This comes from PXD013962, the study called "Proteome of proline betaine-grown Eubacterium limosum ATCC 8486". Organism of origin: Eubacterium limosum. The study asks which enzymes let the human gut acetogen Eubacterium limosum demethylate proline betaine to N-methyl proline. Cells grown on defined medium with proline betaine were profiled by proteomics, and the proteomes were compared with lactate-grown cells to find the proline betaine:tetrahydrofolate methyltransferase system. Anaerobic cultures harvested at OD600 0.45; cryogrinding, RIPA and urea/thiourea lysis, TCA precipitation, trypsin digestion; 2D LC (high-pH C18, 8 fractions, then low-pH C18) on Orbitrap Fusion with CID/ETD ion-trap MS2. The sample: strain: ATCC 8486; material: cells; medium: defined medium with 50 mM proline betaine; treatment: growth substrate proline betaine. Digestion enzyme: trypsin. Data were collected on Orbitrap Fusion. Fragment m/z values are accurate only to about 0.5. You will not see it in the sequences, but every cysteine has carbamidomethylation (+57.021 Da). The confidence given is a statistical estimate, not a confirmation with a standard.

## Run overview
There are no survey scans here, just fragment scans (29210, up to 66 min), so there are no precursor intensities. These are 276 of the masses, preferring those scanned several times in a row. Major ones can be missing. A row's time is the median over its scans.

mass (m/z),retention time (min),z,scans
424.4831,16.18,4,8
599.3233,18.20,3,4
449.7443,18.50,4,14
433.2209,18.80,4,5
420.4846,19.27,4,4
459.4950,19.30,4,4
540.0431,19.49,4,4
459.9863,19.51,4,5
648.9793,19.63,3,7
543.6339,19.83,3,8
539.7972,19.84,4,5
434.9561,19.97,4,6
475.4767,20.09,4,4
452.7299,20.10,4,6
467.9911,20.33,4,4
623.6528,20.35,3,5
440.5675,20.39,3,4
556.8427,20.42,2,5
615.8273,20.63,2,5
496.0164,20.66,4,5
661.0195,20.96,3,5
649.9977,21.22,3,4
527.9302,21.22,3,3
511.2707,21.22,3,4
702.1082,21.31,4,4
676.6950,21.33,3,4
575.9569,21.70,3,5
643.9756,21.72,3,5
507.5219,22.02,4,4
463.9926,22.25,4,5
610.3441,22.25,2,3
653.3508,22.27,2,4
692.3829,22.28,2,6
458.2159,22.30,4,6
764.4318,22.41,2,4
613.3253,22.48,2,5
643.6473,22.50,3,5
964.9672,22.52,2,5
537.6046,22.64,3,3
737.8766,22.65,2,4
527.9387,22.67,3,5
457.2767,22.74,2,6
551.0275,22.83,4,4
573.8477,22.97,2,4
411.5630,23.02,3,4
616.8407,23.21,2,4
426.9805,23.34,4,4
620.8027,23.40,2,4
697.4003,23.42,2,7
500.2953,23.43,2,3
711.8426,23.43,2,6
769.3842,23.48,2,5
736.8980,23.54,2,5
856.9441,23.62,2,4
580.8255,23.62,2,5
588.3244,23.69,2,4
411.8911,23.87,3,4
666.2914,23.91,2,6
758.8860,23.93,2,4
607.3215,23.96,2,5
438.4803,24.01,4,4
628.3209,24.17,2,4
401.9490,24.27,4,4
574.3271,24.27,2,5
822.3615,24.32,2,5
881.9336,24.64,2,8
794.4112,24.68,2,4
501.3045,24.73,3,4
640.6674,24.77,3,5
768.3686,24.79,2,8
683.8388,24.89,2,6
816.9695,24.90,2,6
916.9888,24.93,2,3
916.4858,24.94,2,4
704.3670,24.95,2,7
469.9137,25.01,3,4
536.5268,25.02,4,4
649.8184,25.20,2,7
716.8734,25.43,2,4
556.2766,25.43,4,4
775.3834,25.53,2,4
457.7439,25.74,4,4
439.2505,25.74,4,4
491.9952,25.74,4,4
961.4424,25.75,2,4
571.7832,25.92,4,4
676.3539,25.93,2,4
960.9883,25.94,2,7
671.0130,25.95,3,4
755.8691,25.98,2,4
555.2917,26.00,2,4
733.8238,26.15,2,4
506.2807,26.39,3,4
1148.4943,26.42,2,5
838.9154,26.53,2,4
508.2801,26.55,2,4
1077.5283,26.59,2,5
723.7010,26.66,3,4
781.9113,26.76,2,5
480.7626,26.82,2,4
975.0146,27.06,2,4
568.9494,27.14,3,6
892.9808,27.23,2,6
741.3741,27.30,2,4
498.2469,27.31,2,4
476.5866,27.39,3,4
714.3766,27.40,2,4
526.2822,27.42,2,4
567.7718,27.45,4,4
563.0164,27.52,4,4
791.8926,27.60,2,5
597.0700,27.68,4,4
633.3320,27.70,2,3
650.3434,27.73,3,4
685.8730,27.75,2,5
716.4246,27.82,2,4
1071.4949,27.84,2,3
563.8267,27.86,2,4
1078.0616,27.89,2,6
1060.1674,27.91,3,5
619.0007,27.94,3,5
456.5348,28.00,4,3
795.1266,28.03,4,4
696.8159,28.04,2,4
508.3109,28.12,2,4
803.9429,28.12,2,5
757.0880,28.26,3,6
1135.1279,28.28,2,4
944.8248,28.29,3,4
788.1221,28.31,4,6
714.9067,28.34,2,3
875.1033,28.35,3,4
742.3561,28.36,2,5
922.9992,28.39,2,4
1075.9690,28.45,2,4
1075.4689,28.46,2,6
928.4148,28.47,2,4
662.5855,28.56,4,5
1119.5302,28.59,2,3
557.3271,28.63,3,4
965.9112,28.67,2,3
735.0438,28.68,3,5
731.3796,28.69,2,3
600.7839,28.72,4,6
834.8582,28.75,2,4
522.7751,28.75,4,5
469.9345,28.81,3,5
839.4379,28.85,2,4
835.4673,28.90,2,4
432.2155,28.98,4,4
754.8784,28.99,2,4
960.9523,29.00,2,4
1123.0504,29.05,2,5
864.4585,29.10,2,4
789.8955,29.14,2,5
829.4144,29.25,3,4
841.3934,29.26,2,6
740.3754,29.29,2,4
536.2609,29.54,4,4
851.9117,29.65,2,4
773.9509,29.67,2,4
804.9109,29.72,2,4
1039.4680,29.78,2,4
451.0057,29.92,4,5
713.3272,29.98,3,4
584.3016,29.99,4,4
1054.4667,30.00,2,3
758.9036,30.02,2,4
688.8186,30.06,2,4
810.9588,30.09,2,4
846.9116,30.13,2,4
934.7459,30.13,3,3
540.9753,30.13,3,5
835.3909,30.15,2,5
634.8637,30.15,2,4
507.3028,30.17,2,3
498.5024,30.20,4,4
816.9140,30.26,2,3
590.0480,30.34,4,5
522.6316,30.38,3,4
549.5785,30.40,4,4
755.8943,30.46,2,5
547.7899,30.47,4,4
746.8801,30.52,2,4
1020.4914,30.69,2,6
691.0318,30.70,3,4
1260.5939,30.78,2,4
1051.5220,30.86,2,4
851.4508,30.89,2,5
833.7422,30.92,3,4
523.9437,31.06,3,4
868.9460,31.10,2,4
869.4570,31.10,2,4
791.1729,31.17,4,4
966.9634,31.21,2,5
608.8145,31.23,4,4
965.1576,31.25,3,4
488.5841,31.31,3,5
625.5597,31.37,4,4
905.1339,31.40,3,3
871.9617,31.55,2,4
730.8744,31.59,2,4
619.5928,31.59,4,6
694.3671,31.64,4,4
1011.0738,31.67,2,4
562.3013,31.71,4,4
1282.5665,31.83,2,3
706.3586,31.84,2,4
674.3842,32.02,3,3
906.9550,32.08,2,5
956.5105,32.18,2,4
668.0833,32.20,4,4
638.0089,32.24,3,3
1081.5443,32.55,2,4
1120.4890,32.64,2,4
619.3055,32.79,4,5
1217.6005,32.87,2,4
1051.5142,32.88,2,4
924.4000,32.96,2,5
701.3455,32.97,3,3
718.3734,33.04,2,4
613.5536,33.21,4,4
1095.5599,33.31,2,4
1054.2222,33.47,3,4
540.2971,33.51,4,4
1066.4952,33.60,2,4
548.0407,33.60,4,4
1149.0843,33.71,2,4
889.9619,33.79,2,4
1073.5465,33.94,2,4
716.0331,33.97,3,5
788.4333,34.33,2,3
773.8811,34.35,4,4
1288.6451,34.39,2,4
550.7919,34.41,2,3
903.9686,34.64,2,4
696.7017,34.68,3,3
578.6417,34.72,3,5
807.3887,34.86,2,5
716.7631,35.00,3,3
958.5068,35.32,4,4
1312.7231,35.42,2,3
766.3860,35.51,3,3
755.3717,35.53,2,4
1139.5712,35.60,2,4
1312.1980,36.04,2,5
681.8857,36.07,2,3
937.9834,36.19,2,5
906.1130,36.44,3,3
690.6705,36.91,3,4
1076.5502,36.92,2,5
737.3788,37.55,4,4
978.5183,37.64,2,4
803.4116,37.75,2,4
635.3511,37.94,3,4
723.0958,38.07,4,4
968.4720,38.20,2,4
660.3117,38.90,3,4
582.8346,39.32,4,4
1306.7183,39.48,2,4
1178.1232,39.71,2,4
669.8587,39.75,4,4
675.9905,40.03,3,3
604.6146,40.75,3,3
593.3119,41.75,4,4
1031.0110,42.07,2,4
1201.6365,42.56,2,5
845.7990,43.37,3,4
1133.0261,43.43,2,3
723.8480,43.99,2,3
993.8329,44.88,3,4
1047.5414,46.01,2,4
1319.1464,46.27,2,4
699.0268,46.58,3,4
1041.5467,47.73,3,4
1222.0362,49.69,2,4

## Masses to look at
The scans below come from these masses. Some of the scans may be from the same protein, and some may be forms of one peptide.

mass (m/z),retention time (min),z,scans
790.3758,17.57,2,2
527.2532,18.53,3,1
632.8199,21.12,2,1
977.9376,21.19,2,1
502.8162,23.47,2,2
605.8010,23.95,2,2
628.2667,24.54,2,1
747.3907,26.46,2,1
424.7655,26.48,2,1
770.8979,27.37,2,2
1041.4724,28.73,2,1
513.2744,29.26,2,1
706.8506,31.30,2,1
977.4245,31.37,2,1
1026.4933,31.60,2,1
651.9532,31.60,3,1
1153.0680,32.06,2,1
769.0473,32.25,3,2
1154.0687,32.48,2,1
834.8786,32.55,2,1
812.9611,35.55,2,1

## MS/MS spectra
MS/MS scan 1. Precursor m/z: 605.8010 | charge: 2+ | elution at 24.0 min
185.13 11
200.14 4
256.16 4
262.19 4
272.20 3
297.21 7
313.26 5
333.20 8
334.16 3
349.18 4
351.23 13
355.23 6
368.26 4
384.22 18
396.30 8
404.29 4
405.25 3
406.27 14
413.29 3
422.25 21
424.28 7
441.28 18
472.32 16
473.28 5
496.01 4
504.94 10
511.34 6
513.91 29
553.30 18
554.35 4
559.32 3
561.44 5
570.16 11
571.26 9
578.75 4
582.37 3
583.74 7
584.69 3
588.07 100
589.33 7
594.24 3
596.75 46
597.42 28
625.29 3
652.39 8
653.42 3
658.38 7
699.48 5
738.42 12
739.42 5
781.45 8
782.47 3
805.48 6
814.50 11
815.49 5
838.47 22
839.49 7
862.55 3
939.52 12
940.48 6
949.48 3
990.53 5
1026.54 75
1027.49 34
Best hit: AISTGEVFGSDK [99%]
Explained peaks: 185.13 [b(2)], 262.19 [y(2)], 272.20 [b(3)], 349.18 [y(3)], 355.23 [b(4)-H2O], 406.27 [y(4)], 504.94 [y(10)-H2O++], 513.91 [y(10)++], 553.30 [y(5)], 554.35 [y(5) isotope], 559.32 [b(6)], 596.75 [precursor-H2O++], 652.39 [y(6)], 653.42 [y(6) isotope], 658.38 [b(7)], 781.45 [y(7)], 782.47 [y(7) isotope], 805.48 [b(8)], 838.47 [y(8)], 839.49 [y(8) isotope], 862.55 [b(9)], 939.52 [y(9)], 940.48 [y(9) isotope], 949.48 [b(10)], 1026.54 [y(10)], 1027.49 [y(10) isotope]

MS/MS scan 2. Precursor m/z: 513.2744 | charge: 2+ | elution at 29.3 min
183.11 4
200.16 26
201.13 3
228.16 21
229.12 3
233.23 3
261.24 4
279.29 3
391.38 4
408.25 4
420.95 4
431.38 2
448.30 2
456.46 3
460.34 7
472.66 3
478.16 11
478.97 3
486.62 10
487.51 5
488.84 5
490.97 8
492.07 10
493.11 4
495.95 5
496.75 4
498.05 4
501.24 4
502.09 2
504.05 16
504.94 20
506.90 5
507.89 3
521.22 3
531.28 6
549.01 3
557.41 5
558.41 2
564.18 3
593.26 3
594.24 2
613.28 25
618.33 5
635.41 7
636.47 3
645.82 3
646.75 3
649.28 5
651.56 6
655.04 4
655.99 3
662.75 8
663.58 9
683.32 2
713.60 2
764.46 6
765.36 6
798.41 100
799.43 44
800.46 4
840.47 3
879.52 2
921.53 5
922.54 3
Best hit: NIYNLFNK [99%]
Explained peaks: 200.16 [a(2)], 228.16 [b(2)], 408.25 [y(3)], 504.05 [precursor-H2O++], 521.22 [y(4)], 635.41 [y(5)], 636.47 [y(5) isotope], 798.41 [y(6)], 799.43 [y(6) isotope], 879.52 [b(7)]

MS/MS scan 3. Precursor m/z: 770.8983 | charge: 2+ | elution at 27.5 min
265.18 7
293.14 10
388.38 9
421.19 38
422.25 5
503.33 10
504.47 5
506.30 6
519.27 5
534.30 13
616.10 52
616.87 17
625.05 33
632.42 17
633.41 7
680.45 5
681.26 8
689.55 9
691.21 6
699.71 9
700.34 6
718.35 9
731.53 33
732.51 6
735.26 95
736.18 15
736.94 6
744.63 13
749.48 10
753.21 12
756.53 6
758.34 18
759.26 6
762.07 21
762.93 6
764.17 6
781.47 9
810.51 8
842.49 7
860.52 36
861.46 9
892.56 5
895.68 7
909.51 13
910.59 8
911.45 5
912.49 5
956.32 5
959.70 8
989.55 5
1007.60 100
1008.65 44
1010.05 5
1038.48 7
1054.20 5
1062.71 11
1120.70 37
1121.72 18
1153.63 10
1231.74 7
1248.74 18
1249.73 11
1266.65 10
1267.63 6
Best hit: YEQIFEVEDLKK [99%]
Explained peaks: 265.18 [a(2)], 293.14 [b(2)], 388.38 [y(3)], 421.19 [b(3)], 422.25 [b(3) isotope], 503.33 [y(4)], 506.30 [a(4)], 534.30 [b(4)], 616.10 [y(10)-H2O++], 625.05 [y(10)++], 632.42 [y(5)], 633.41 [y(5) isotope], 680.45 [y(11)-H2O++], 681.26 [b(5)], 689.55 [y(11)++], 731.53 [y(6)], 732.51 [y(6) isotope], 762.07 [precursor-H2O++], 810.51 [b(6)], 842.49 [y(7)-H2O], 860.52 [y(7)], 861.46 [y(7) isotope], 892.56 [b(7)-NH3], 909.51 [b(7)], 910.59 [b(7) isotope], 989.55 [y(8)-H2O], 1007.60 [y(8)], 1008.65 [y(8) isotope], 1038.48 [b(8)], 1120.70 [y(9)], 1121.72 [y(9) isotope], 1153.63 [b(9)], 1231.74 [y(10)-NH3], 1248.74 [y(10)], 1249.73 [y(10) isotope], 1266.65 [b(10)], 1267.63 [b(10) isotope]

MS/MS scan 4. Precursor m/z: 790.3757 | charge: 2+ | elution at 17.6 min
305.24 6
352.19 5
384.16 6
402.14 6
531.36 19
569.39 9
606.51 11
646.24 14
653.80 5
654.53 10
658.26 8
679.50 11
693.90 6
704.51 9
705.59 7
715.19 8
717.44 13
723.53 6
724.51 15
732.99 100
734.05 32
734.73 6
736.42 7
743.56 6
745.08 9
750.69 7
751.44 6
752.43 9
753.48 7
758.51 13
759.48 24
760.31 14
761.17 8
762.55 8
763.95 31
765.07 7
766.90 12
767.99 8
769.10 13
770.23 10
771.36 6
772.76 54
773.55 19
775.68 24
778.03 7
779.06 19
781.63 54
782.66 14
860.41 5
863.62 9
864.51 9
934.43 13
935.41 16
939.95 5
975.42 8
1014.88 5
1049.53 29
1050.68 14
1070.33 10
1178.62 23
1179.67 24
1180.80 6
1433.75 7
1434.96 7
Best hit: DGTKEDAEQSTLGTK [99%]
Explained peaks: 305.24 [y(3)], 384.16 [b(4)-H2O], 402.14 [b(4)], 531.36 [b(5)], 606.51 [y(6)], 646.24 [b(6)], 653.80 [y(12)++], 704.51 [y(13)++], 732.99 [y(14)++], 781.63 [precursor-H2O++], 863.62 [y(8)], 934.43 [y(9)], 1049.53 [y(10)], 1050.68 [y(10) isotope], 1178.62 [y(11)], 1433.75 [b(14)]

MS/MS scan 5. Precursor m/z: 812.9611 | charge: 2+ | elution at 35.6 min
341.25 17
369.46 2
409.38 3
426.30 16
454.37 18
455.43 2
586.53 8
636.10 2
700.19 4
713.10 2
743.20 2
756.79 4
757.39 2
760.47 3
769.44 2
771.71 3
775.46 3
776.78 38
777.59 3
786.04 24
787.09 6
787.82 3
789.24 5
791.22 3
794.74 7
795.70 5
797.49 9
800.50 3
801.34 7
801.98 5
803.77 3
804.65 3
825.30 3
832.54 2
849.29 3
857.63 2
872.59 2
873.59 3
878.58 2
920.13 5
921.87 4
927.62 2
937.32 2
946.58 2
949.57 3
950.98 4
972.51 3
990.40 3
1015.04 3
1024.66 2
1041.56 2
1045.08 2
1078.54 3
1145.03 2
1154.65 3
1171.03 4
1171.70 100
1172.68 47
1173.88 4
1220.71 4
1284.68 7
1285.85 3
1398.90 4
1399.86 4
Best hit: ILNIPNSIELLEEK [99%]
Explained peaks: 341.25 [b(3)], 426.30 [a(4)], 454.37 [b(4)], 455.43 [b(4) isotope], 760.47 [y(6)], 873.59 [y(7)], 1154.65 [y(10)-NH3], 1171.70 [y(10)], 1172.68 [y(10) isotope], 1220.71 [b(11)], 1284.68 [y(11)], 1285.85 [y(11) isotope], 1398.90 [y(12)], 1399.86 [y(12) isotope]

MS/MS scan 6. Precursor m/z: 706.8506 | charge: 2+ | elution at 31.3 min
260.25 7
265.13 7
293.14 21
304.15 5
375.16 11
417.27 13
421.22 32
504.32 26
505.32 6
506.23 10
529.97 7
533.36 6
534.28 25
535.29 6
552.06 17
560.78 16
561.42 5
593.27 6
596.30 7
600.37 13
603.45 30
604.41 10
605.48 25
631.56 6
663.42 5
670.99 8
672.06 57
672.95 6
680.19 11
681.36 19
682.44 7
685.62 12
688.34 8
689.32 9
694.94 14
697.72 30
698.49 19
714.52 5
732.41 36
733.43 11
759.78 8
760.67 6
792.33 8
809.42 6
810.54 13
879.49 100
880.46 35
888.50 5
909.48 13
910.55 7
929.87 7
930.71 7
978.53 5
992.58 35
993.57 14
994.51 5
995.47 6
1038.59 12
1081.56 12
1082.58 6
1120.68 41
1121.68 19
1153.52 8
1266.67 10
Against scan 3, the neutral mass is about 128.10 Da lighter. Recurring here: that scan's b(3), b(4), b(5), b(6), b(7), b(8), b(9) and b(10). Shifted by that mass: that scan's y(3) to 260.25 (y(2) here), y(4) to 375.16 (y(3) here), y(5) to 504.32 (y(4) here), y(6) to 603.45 (y(5) here), y(7) to 732.41 (y(6) here).
Best hit: YEQIFEVEDLK [99%]
Explained peaks: 260.25 [y(2)], 265.13 [a(2)], 293.14 [b(2)], 375.16 [y(3)], 421.22 [b(3)], 504.32 [y(4)], 505.32 [y(4) isotope], 506.23 [a(4)], 534.28 [b(4)], 535.29 [b(4) isotope], 552.06 [y(9)-H2O++], 560.78 [y(9)++], 603.45 [y(5)], 604.41 [y(5) isotope], 663.42 [b(5)-H2O], 681.36 [b(5)], 682.44 [b(5) isotope], 697.72 [precursor-H2O++], 714.52 [y(6)-H2O], 732.41 [y(6)], 733.43 [y(6) isotope], 792.33 [b(6)-H2O], 810.54 [b(6)], 879.49 [y(7)], 880.46 [y(7) isotope], 909.48 [b(7)], 910.55 [b(7) isotope], 992.58 [y(8)], 993.57 [y(8) isotope], 1038.59 [b(8)], 1120.68 [y(9)], 1121.68 [y(9) isotope], 1153.52 [b(9)], 1266.67 [b(10)]

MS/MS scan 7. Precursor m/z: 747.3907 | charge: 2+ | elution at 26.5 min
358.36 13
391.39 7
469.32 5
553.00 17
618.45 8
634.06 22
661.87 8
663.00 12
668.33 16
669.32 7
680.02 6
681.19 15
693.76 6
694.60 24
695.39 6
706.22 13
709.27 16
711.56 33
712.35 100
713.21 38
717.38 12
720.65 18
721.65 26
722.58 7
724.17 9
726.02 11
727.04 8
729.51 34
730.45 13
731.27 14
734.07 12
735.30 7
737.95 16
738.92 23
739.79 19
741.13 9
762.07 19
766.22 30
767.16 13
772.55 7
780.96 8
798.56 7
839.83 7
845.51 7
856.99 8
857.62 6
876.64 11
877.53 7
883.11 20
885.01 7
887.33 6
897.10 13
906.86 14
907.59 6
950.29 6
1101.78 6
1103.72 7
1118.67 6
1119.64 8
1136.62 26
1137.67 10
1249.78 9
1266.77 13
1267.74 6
Compared with scan 2, the neutral mass is about 468.23 Da heavier. Shifted by that mass: scan 2's y(3) to 876.64 (y(7) here), y(5) to 1103.72 (y(9) here), y(6) to 1266.77 (y(10) here).
Best hit: NIYNLFNKEPNK [90%]
Explained peaks: 358.36 [y(3)], 391.39 [b(3)], 469.32 [y(4)-H2O], 618.45 [b(5)], 634.06 [y(10)++], 729.51 [y(6)], 730.45 [y(6) isotope], 876.64 [y(7)], 877.53 [y(7) isotope], 1103.72 [y(9)], 1118.67 [b(9)-H2O], 1119.64 [b(9)-NH3], 1136.62 [b(9)], 1137.67 [b(9) isotope], 1249.78 [y(10)-NH3], 1266.77 [y(10)], 1267.74 [y(10) isotope]

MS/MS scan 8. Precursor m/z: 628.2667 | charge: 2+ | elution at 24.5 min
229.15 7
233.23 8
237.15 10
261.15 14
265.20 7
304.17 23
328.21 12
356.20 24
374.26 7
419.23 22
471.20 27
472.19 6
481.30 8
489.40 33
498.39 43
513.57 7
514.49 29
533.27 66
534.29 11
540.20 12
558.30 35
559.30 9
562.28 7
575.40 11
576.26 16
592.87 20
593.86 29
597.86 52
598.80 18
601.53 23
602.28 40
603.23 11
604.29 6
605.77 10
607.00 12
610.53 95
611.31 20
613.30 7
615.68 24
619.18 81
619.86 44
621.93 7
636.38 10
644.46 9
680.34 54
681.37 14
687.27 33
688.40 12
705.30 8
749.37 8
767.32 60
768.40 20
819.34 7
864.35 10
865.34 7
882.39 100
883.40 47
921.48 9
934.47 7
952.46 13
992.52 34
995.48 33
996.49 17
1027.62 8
Best hit: EMIDSFNDER [99%]
Explained peaks: 233.23 [a(2)], 261.15 [b(2)], 304.17 [y(2)], 356.20 [b(3)-H2O], 374.26 [b(3)], 419.23 [y(3)], 471.20 [b(4)-H2O], 489.40 [b(4) or y(8)-H2O++], 498.39 [y(8)++], 533.27 [y(4)], 534.29 [y(4) isotope], 558.30 [b(5)-H2O], 559.30 [b(5)-H2O isotope], 576.26 [b(5)], 619.18 [precursor-H2O++], 680.34 [y(5)], 681.37 [y(5) isotope], 705.30 [b(6)-H2O], 749.37 [y(6)-H2O], 767.32 [y(6)], 768.40 [y(6) isotope], 819.34 [b(7)-H2O], 864.35 [y(7)-H2O], 882.39 [y(7)], 883.40 [y(7) isotope], 934.47 [b(8)-H2O], 952.46 [b(8)], 995.48 [y(8)], 996.49 [y(8) isotope]

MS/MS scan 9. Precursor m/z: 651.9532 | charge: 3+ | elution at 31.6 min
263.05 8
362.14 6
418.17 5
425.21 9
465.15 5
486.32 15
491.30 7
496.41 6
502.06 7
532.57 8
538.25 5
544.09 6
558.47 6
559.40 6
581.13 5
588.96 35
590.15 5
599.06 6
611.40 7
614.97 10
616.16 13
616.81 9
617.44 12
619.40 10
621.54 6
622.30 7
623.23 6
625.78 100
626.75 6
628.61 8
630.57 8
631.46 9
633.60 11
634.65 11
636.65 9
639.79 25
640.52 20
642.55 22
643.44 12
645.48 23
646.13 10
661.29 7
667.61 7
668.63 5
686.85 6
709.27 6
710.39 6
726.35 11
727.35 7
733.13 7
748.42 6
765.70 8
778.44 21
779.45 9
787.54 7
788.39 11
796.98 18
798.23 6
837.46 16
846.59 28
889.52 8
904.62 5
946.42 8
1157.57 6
Best hit: DFVEMGVTEGYTEADYK [99%]
Explained peaks: 263.05 [b(2)], 362.14 [b(3)], 425.21 [y(3)], 491.30 [b(4)], 538.25 [y(9)++], 588.96 [y(10)++], 614.97 [b(11)++], 622.30 [b(5)], 646.13 [precursor-H2O+++], 661.29 [b(6)-H2O], 726.35 [y(6)], 765.70 [b(14)++], 778.44 [b(7)], 779.45 [b(7) isotope], 796.98 [y(14)++], 837.46 [y(15)-H2O++], 846.59 [y(15)++], 889.52 [y(7)], 904.62 [b(16)++], 946.42 [y(8)]

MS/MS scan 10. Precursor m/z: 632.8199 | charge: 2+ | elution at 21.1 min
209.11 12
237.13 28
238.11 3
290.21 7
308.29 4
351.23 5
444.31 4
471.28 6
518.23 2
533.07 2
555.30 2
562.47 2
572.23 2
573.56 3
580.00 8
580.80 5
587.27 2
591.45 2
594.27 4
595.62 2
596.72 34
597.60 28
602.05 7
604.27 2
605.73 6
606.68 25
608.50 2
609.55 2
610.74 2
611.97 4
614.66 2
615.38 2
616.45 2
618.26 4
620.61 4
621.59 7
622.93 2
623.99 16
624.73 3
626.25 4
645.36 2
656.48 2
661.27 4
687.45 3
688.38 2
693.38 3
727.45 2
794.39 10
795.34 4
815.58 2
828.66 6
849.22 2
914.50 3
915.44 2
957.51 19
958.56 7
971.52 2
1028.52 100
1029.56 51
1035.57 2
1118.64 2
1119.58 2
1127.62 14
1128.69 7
Best hit: HVAYTVNEGFK [99%]
Explained peaks: 209.11 [a(2)], 237.13 [b(2)], 290.21 [b(3)-H2O], 308.29 [b(3)], 351.23 [y(3)], 471.28 [b(4)], 572.23 [b(5)], 594.27 [y(5)], 623.99 [precursor-H2O++], 693.38 [y(6)], 794.39 [y(7)], 795.34 [y(7) isotope], 914.50 [b(8)], 915.44 [b(8) isotope], 957.51 [y(8)], 958.56 [y(8) isotope], 971.52 [b(9)], 1028.52 [y(9)], 1029.56 [y(9) isotope], 1118.64 [b(10)], 1127.62 [y(10)], 1128.69 [y(10) isotope]

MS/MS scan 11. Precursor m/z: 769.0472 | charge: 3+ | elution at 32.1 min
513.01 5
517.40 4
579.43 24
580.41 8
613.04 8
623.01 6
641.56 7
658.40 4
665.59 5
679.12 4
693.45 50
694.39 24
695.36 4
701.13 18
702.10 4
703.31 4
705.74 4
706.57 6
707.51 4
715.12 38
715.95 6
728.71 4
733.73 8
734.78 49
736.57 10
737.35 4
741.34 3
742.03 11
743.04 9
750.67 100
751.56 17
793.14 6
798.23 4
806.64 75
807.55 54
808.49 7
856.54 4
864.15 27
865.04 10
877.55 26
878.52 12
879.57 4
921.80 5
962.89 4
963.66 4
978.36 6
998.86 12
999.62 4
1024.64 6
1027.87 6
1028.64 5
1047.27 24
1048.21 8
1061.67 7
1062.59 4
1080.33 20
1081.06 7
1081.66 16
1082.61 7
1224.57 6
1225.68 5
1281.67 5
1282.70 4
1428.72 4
Best hit: IVSNEAHYFYGFAINPTAYK [99%]
Explained peaks: 513.01 [y(9)++], 579.43 [y(5)], 580.41 [y(5) isotope], 613.04 [b(10)++], 623.01 [y(11)++], 641.56 [b(11)++], 693.45 [y(6)], 694.39 [y(6) isotope], 715.12 [b(12)++], 750.67 [b(13)++], 806.64 [y(7)], 864.15 [b(15)++], 877.55 [y(8)], 878.52 [y(8) isotope], 998.86 [b(18)++], 1024.64 [y(9)], 1047.27 [y(18)++], 1061.67 [b(9)], 1062.59 [b(9) isotope], 1080.33 [b(19)++], 1081.66 [y(10)], 1082.61 [y(10) isotope], 1224.57 [b(10)], 1225.68 [b(10) isotope], 1281.67 [b(11)], 1282.70 [b(11) isotope], 1428.72 [b(12)]

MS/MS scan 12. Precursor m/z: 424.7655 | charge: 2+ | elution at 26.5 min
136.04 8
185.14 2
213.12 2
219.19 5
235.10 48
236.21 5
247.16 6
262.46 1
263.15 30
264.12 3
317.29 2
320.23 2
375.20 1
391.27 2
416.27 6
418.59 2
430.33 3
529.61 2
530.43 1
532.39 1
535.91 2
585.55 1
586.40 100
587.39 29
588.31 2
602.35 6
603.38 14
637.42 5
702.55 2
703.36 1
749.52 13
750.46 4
Best hit: VYGVLGIK [99%]
Explained peaks: 136.04 [Imm-Y], 235.10 [a(2)], 263.15 [b(2)], 317.29 [y(3)], 320.23 [b(3)], 391.27 [a(4)], 430.33 [y(4)], 532.39 [b(5)], 586.40 [y(6)], 587.39 [y(6) isotope], 749.52 [y(7)], 750.46 [y(7) isotope]

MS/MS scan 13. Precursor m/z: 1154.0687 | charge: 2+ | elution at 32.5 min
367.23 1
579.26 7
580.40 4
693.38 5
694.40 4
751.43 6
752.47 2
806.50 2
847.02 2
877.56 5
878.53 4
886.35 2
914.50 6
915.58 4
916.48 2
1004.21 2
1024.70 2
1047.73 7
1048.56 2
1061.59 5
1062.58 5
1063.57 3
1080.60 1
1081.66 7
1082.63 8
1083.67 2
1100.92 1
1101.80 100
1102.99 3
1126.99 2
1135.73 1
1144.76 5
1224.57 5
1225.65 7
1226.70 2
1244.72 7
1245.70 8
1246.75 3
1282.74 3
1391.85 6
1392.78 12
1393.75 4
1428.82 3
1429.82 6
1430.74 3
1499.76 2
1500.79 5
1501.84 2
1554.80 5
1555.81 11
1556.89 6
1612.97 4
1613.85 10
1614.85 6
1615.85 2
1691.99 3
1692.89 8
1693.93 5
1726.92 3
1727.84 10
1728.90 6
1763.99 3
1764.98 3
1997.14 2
Best hit: IVSN[Deamidated]EAHYFYGFAINPTAYK picked at isotope +1 [50%] or IVSNEAHYFYGFAINPTAYK picked at isotope +2 [25%] or IVSNEAHYFYGFAIN[Deamidated]PTAYK picked at isotope +1 [15%]
Explained peaks, assuming the first: 579.26 [y(5)], 693.38 [y(6)], 806.50 [y(7)], 877.56 [y(8)], 1024.70 [y(9)], 1047.73 [y(18)++], 1062.58 [b(9)], 1081.66 [y(10)], 1144.76 [precursor-H2O++], 1225.65 [b(10)], 1244.72 [y(11)], 1282.74 [b(11)], 1391.85 [y(12)], 1429.82 [b(12)], 1430.74 [b(12) isotope], 1500.79 [b(13)], 1501.84 [b(13) isotope], 1554.80 [y(13)], 1613.85 [b(14)], 1614.85 [b(14) isotope], 1691.99 [y(14)], 1727.84 [b(15)], 1728.90 [b(15) isotope], 1997.14 [b(18)]

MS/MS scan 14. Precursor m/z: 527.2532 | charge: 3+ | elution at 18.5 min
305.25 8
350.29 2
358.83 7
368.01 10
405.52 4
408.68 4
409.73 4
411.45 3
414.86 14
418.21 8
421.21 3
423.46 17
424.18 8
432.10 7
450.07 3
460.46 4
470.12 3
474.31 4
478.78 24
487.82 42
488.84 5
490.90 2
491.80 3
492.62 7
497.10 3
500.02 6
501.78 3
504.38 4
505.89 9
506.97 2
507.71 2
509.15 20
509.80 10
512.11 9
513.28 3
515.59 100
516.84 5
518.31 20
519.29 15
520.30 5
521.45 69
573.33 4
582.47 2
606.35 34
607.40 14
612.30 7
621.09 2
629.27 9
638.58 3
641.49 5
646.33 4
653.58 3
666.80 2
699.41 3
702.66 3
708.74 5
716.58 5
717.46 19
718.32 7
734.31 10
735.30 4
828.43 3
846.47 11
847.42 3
Same neutral mass as scan 4, at another charge. Recurring here: scan 4's b(6), y(3) and y(6).
Best hit: DGTKEDAEQSTLGTK [99%]
Explained peaks: 305.25 [y(3)], 368.01 [y(7)++], 414.86 [b(8)-H2O++], 418.21 [y(4)], 423.46 [y(8)-H2O++ or b(8)++], 478.78 [b(9)-H2O++], 487.82 [b(9)++], 521.45 [precursor-H2O+++], 606.35 [y(6)], 607.40 [y(6) isotope], 629.27 [b(6)-NH3 or b(12)-H2O++], 646.33 [b(6)], 717.46 [b(14)++ or b(7)], 734.31 [y(7)], 735.30 [y(7) isotope], 846.47 [b(8) or y(8)-NH3]

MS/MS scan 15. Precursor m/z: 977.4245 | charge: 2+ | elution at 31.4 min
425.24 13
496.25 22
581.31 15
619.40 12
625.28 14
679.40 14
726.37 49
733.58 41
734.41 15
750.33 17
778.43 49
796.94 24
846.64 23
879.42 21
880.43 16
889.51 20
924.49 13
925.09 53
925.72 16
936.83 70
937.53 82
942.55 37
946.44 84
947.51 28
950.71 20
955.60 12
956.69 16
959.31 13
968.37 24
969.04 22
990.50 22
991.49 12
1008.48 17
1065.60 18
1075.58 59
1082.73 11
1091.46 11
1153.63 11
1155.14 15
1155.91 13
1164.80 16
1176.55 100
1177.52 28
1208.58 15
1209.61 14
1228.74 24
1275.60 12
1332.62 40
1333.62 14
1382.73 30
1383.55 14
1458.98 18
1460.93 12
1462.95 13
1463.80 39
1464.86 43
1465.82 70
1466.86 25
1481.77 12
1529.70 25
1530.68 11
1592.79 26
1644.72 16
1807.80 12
The same neutral mass as scan 9, in a different charge state and at about the same time. The peaks in common include scan 9's b(7), y(3), y(6), y(7), y(8), y(14)++ and y(15)++.
Best hit: DFVEMGVTEGYTEADYK [99%]
Explained peaks: 425.24 [y(3)], 496.25 [y(4)], 625.28 [y(5)], 679.40 [b(6)], 726.37 [y(6)], 750.33 [a(7)], 778.43 [b(7)], 796.94 [y(14)++], 846.64 [y(15)++], 879.42 [b(8)], 889.51 [y(7)], 946.44 [y(8)], 947.51 [y(8) isotope], 968.37 [precursor-H2O++], 990.50 [b(9)-H2O], 991.49 [b(9)-H2O isotope], 1008.48 [b(9)], 1065.60 [b(10)], 1075.58 [y(9)], 1176.55 [y(10)], 1177.52 [y(10) isotope], 1275.60 [y(11)], 1332.62 [y(12)], 1333.62 [y(12) isotope], 1463.80 [y(13)], 1464.86 [y(13) isotope], 1529.70 [b(14)], 1530.68 [b(14) isotope], 1592.79 [y(14)], 1644.72 [b(15)], 1807.80 [b(16)]

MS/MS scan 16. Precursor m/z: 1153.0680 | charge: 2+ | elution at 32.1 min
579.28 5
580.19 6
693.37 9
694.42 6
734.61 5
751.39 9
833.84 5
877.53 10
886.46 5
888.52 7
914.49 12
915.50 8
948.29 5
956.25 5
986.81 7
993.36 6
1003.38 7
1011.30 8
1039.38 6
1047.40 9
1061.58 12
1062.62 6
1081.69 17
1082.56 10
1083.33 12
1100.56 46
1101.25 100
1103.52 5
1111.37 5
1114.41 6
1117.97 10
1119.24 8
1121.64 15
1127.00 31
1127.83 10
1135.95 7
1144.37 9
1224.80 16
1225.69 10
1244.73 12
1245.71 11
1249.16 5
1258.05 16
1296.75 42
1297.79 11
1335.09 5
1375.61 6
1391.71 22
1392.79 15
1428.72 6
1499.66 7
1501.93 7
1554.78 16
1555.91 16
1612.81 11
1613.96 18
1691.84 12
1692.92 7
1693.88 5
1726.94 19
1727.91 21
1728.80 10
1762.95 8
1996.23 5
The same neutral mass as scan 11, at another charge and at about the same time. Shared peaks include scan 11's b(9), b(12), y(5), y(6), y(8) and y(10).
Best hit: IVSNEAHYFYGFAINPTAYK [99%]
Explained peaks: 579.28 [y(5)], 693.37 [y(6)], 751.39 [b(7)], 877.53 [y(8)], 886.46 [a(8)], 914.49 [b(8)], 915.50 [b(8) isotope], 1061.58 [b(9)], 1062.62 [b(9) isotope], 1081.69 [y(10)], 1082.56 [y(10) isotope], 1144.37 [precursor-H2O++], 1244.73 [y(11)], 1245.71 [y(11) isotope], 1391.71 [y(12)], 1392.79 [y(12) isotope], 1428.72 [b(12)], 1499.66 [b(13)], 1554.78 [y(13)], 1555.91 [y(13) isotope], 1612.81 [b(14)], 1691.84 [y(14)], 1692.92 [y(14) isotope], 1726.94 [b(15)], 1727.91 [b(15) isotope], 1762.95 [y(15)]

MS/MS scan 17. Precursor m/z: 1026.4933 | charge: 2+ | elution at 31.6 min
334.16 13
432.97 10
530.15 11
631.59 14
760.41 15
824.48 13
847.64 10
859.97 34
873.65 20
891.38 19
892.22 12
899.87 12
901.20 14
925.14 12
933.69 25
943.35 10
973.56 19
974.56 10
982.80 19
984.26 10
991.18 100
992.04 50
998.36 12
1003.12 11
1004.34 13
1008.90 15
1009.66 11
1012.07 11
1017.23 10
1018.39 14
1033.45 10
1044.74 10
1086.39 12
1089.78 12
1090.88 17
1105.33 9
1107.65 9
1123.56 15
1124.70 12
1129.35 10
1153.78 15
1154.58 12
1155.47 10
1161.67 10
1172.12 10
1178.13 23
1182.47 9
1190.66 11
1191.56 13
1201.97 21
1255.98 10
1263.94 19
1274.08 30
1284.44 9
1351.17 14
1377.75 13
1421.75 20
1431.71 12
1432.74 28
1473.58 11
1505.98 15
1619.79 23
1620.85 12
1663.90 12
Best hit: DAFVNQNSSSELELEIEK [99%]
Explained peaks: 334.16 [b(3)], 631.59 [y(5)], 760.41 [y(6)], 859.97 [y(15)++], 873.65 [y(7)], 933.69 [y(16)++], 1089.78 [y(9)], 1161.67 [b(11)-H2O], 1263.94 [y(11)], 1377.75 [y(12)], 1421.75 [b(13)], 1505.98 [y(13)], 1619.79 [y(14)], 1620.85 [y(14) isotope], 1663.90 [b(15)]

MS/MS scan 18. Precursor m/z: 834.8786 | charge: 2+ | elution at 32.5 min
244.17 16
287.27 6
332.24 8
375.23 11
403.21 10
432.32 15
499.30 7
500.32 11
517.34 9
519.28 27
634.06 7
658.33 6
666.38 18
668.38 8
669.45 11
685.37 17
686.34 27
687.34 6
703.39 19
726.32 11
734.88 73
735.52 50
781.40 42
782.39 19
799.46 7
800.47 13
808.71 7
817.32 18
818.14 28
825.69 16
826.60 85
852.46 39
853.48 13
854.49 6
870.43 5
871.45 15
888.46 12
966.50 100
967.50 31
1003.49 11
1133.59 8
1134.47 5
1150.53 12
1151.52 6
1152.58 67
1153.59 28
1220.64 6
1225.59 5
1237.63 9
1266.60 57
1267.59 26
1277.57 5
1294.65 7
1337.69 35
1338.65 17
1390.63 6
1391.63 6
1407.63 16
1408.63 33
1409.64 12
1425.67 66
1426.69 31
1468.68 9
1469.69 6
Best hit: SIMANWNADFSGMPK [99%]
Explained peaks: 244.17 [y(2)], 332.24 [b(3)], 375.23 [y(3)], 403.21 [b(4)], 432.32 [y(4)], 499.30 [b(5)-H2O], 500.32 [b(5)-NH3], 517.34 [b(5)], 519.28 [y(5)], 634.06 [y(11)++], 666.38 [y(6)], 669.45 [y(12)++], 685.37 [b(6)-H2O], 686.34 [b(6)-NH3], 687.34 [b(6)-NH3 isotope], 703.39 [b(6)], 734.88 [y(13)++], 781.40 [y(7)], 782.39 [y(7) isotope], 799.46 [b(7)-H2O], 800.47 [b(7)-NH3], 817.32 [b(7)], 852.46 [y(8)], 853.48 [y(8) isotope], 870.43 [b(8)-H2O], 871.45 [b(8)-NH3], 888.46 [b(8)], 966.50 [y(9)], 967.50 [y(9) isotope], 1003.49 [b(9)], 1133.59 [b(10)-NH3], 1150.53 [b(10)], 1151.52 [b(10) isotope], 1152.58 [y(10)], 1153.59 [y(10) isotope], 1220.64 [b(11)-NH3], 1237.63 [b(11)], 1266.60 [y(11)], 1267.59 [y(11) isotope], 1277.57 [b(12)-NH3], 1294.65 [b(12)], 1337.69 [y(12)], 1338.65 [y(12) isotope], 1407.63 [b(13)-H2O], 1408.63 [b(13)-NH3], 1409.64 [b(13)-NH3 isotope], 1425.67 [b(13)], 1426.69 [b(13) isotope], 1468.68 [y(13)], 1469.69 [y(13) isotope]

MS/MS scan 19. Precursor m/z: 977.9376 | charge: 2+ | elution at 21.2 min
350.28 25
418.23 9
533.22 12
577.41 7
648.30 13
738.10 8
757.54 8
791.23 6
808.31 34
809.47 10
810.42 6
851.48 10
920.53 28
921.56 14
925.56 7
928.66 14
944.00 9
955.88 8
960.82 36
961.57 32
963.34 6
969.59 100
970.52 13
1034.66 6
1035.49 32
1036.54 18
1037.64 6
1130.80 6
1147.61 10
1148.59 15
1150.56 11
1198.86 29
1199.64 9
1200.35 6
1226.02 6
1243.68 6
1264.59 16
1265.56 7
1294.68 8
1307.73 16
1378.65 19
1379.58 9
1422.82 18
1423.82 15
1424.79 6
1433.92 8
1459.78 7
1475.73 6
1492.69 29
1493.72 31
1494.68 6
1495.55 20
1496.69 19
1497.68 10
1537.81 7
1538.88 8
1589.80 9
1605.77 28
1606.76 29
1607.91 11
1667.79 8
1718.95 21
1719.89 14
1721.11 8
Best hit: VHIINNNDNICDDENR [99%]
Explained peaks: 350.28 [b(3)], 418.23 [y(3)], 533.22 [y(4)], 577.41 [b(5)], 648.30 [y(5)], 738.10 [y(12)-H2O++], 808.31 [y(6)], 809.47 [y(6) isotope], 920.53 [b(8)], 928.66 [y(15)++], 1034.66 [b(9)], 1035.49 [y(8)], 1036.54 [y(8) isotope], 1130.80 [b(10)-NH3], 1147.61 [b(10)], 1150.56 [y(9)], 1264.59 [y(10)], 1265.56 [y(10) isotope], 1307.73 [b(11)], 1378.65 [y(11)], 1379.58 [y(11) isotope], 1422.82 [b(12)], 1423.82 [b(12) isotope], 1475.73 [y(12)-NH3], 1492.69 [y(12)], 1493.72 [y(12) isotope], 1537.81 [b(13)], 1538.88 [b(13) isotope], 1605.77 [y(13)], 1606.76 [y(13) isotope], 1718.95 [y(14)], 1719.89 [y(14) isotope]

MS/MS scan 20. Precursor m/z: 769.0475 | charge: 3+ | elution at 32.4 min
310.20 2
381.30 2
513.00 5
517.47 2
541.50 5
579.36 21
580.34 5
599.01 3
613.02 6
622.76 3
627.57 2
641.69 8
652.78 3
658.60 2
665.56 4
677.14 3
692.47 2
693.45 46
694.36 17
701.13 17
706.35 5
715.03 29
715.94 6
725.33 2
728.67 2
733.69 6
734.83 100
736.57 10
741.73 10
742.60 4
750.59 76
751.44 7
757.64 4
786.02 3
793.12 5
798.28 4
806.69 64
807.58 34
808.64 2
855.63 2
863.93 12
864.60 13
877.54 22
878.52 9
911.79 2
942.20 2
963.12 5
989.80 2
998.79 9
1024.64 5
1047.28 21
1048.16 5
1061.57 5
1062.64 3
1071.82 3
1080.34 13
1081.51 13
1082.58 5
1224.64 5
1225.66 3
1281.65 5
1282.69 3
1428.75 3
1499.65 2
Same neutral mass as scan 16, at another charge and at about the same time. Recurring here: scan 16's b(7), b(9), b(12), b(13), y(5), y(6) and y(8).
Best hit: IVSNEAHYFYGFAINPTAYK [99%]
Explained peaks: 310.20 [y(2)], 381.30 [y(3)], 513.00 [y(9)++], 541.50 [y(10)++], 579.36 [y(5)], 580.34 [y(5) isotope], 613.02 [b(10)++], 693.45 [y(6)], 694.36 [y(6) isotope], 715.03 [b(12)++], 741.73 [b(13)-H2O++ or b(13)-NH3++], 750.59 [b(13)++], 751.44 [b(7)], 806.69 [y(7) or b(14)++], 863.93 [b(15)++], 877.54 [y(8)], 878.52 [y(8) isotope], 963.12 [b(17)++], 998.79 [b(18)++], 1024.64 [y(9)], 1047.28 [y(18)++], 1061.57 [b(9)], 1062.64 [b(9) isotope], 1080.34 [b(19)++], 1224.64 [b(10)], 1225.66 [b(10) isotope], 1281.65 [b(11)], 1282.69 [b(11) isotope], 1428.75 [b(12)], 1499.65 [b(13)]

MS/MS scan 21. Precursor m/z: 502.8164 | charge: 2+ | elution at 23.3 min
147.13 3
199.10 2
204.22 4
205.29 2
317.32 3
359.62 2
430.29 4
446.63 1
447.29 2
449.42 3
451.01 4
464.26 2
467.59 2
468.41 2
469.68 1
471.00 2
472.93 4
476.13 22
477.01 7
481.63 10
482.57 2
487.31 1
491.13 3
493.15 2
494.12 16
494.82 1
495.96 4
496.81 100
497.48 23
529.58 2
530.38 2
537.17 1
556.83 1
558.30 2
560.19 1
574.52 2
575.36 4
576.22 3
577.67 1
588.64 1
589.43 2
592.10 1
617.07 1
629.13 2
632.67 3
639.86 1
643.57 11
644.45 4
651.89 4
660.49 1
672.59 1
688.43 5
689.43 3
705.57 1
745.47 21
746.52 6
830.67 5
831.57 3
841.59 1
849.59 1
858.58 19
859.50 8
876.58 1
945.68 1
Compared with scan 12, this peptide measures about 156.10 Da heavier. Recurring here: scan 12's y(3) and y(4). Moved by the same mass: that scan's b(3) to 476.13 (b(4) here), b(5) to 688.43 (b(6) here).
Best hit: RVYGVLGIK [99%]
Explained peaks: 147.13 [y(1)], 317.32 [y(3)], 430.29 [y(4)], 476.13 [b(4)], 477.01 [b(4) isotope], 494.12 [precursor-H2O++], 575.36 [b(5)], 688.43 [b(6)], 689.43 [b(6) isotope], 745.47 [b(7)], 746.52 [b(7) isotope], 858.58 [b(8)], 859.50 [b(8) isotope]

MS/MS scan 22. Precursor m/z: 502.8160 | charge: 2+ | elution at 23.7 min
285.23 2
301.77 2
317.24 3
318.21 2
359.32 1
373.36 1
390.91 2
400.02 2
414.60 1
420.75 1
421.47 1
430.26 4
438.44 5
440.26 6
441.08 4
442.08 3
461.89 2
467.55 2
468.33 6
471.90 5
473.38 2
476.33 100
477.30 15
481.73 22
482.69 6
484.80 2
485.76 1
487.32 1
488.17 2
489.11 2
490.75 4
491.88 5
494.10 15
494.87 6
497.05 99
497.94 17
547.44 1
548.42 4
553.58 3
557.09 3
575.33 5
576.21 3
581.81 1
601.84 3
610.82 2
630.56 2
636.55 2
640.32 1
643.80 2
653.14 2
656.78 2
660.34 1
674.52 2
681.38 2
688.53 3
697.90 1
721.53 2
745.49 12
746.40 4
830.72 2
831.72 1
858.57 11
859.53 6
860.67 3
The same precursor as scan 21 and at about the same time. Shared peaks include that scan's b(4), b(5), b(6), b(7), b(8), y(3) and y(4).
Best hit: RVYGVLGIK [90%]
Explained peaks: 317.24 [y(3)], 430.26 [y(4)], 476.33 [b(4)], 477.30 [b(4) isotope], 494.10 [precursor-H2O++], 575.33 [b(5)], 688.53 [b(6)], 745.49 [b(7)], 746.40 [b(7) isotope], 858.57 [b(8)], 859.53 [b(8) isotope]

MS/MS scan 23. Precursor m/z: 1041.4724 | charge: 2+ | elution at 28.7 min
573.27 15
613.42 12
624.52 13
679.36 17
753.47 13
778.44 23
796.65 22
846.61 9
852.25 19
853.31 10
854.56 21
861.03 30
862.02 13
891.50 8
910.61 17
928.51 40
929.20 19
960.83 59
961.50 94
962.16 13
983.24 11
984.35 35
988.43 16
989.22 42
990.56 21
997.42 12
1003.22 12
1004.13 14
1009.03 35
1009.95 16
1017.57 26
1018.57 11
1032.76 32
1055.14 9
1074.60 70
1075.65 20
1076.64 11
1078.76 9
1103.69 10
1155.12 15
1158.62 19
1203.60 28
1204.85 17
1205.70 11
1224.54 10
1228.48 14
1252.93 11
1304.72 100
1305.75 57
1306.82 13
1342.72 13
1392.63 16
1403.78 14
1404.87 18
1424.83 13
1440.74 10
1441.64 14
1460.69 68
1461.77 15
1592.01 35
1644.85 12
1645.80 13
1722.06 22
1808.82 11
Compared with scan 9, the neutral mass is about 128.09 Da heavier. Recurring here: that scan's b(7). Moved by the same mass, divided by the ion's charge: scan 9's y(6) to 854.56 (y(7) here), y(7) to 1017.57 (y(8) here), y(8) to 1074.60 (y(9) here), y(14)++ to 861.03 (y(15)++ here), y(15)++ to 910.61 (y(16)++ here).
Best hit: DFVEMGVTEGYTEADYKK [99%]
Explained peaks: 624.52 [y(5)], 679.36 [b(6)], 753.47 [y(6)], 778.44 [b(7)], 796.65 [y(14)++], 854.56 [y(7)], 861.03 [y(15)++], 910.61 [y(16)++], 984.35 [y(17)++], 990.56 [b(9)-H2O], 1017.57 [y(8)], 1018.57 [y(8) isotope], 1032.76 [precursor-H2O++], 1074.60 [y(9)], 1075.65 [y(9) isotope], 1203.60 [y(10)], 1228.48 [b(11)], 1304.72 [y(11)], 1305.75 [y(11) isotope], 1403.78 [y(12)], 1440.74 [b(13)-H2O], 1460.69 [y(13)], 1461.77 [y(13) isotope], 1592.01 [y(14)], 1644.85 [b(15)], 1645.80 [b(15) isotope]

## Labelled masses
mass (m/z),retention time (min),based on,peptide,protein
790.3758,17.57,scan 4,DGTKEDAEQSTLGTK,CRISPR-associated protein (A0AAC9QSA5)
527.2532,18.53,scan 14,DGTKEDAEQSTLGTK,CRISPR-associated protein (A0AAC9QSA5)
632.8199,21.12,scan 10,HVAYTVNEGFK,Glycosyltransferase 2-like domain-containing protein (A0AAC9QTD7)
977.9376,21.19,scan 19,VHIINNNDNICDDENR,Glycosyltransferase 2-like domain-containing protein (A0AAC9QTD7)
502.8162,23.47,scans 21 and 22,RVYGVLGIK,CRISPR-associated protein (A0AAC9QSA5)
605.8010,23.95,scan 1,AISTGEVFGSDK,CRISPR-associated protein (A0AAC9QSA5)
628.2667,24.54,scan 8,EMIDSFNDER,Glycosyltransferase 2-like domain-containing protein (A0AAC9QTD7)
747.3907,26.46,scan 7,NIYNLFNKEPNK,Glycosyltransferase 2-like domain-containing protein (A0AAC9QTD7)
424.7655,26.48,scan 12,VYGVLGIK,CRISPR-associated protein (A0AAC9QSA5)
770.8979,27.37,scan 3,YEQIFEVEDLKK,CRISPR-associated protein (A0AAC9QSA5)
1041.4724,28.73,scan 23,DFVEMGVTEGYTEADYKK,CRISPR-associated protein (A0AAC9QSA5)
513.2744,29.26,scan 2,NIYNLFNK,Glycosyltransferase 2-like domain-containing protein (A0AAC9QTD7)
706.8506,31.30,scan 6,YEQIFEVEDLK,CRISPR-associated protein (A0AAC9QSA5)
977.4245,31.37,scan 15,DFVEMGVTEGYTEADYK,CRISPR-associated protein (A0AAC9QSA5)
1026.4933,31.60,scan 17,DAFVNQNSSSELELEIEK,Glycosyltransferase 2-like domain-containing protein (A0AAC9QTD7)
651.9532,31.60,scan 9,DFVEMGVTEGYTEADYK,CRISPR-associated protein (A0AAC9QSA5)
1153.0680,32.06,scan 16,IVSNEAHYFYGFAINPTAYK,CRISPR-associated protein (A0AAC9QSA5)
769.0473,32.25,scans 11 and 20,IVSNEAHYFYGFAINPTAYK,CRISPR-associated protein (A0AAC9QSA5)
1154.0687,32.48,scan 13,IVSN[Deamidated]EAHYFYGFAINPTAYK picked at isotope +1 (uncertain),CRISPR-associated protein (A0AAC9QSA5)
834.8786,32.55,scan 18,SIMANWNADFSGMPK,CRISPR-associated protein (A0AAC9QSA5)
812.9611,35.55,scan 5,ILNIPNSIELLEEK,Glycosyltransferase 2-like domain-containing protein (A0AAC9QTD7)

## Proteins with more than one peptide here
- Scans 1, 3, 4, 6, 9, 11, 12, 13, 14, 15, 16, 18, 20, 21, 22 and 23: 10 peptides of CRISPR-associated protein (B2M23_03890, A0AAC9QSA5). These scans cover residues 4-39, 83-94 and 156-208 of its 311 residues.
- Scans 2, 5, 7, 8, 10, 17 and 19: 7 peptides of Glycosyltransferase 2-like domain-containing protein (B2M23_07260, A0AAC9QTD7). These scans cover residues 47-56, 67-77, 118-145, 258-275 and 299-312 of its 400 residues.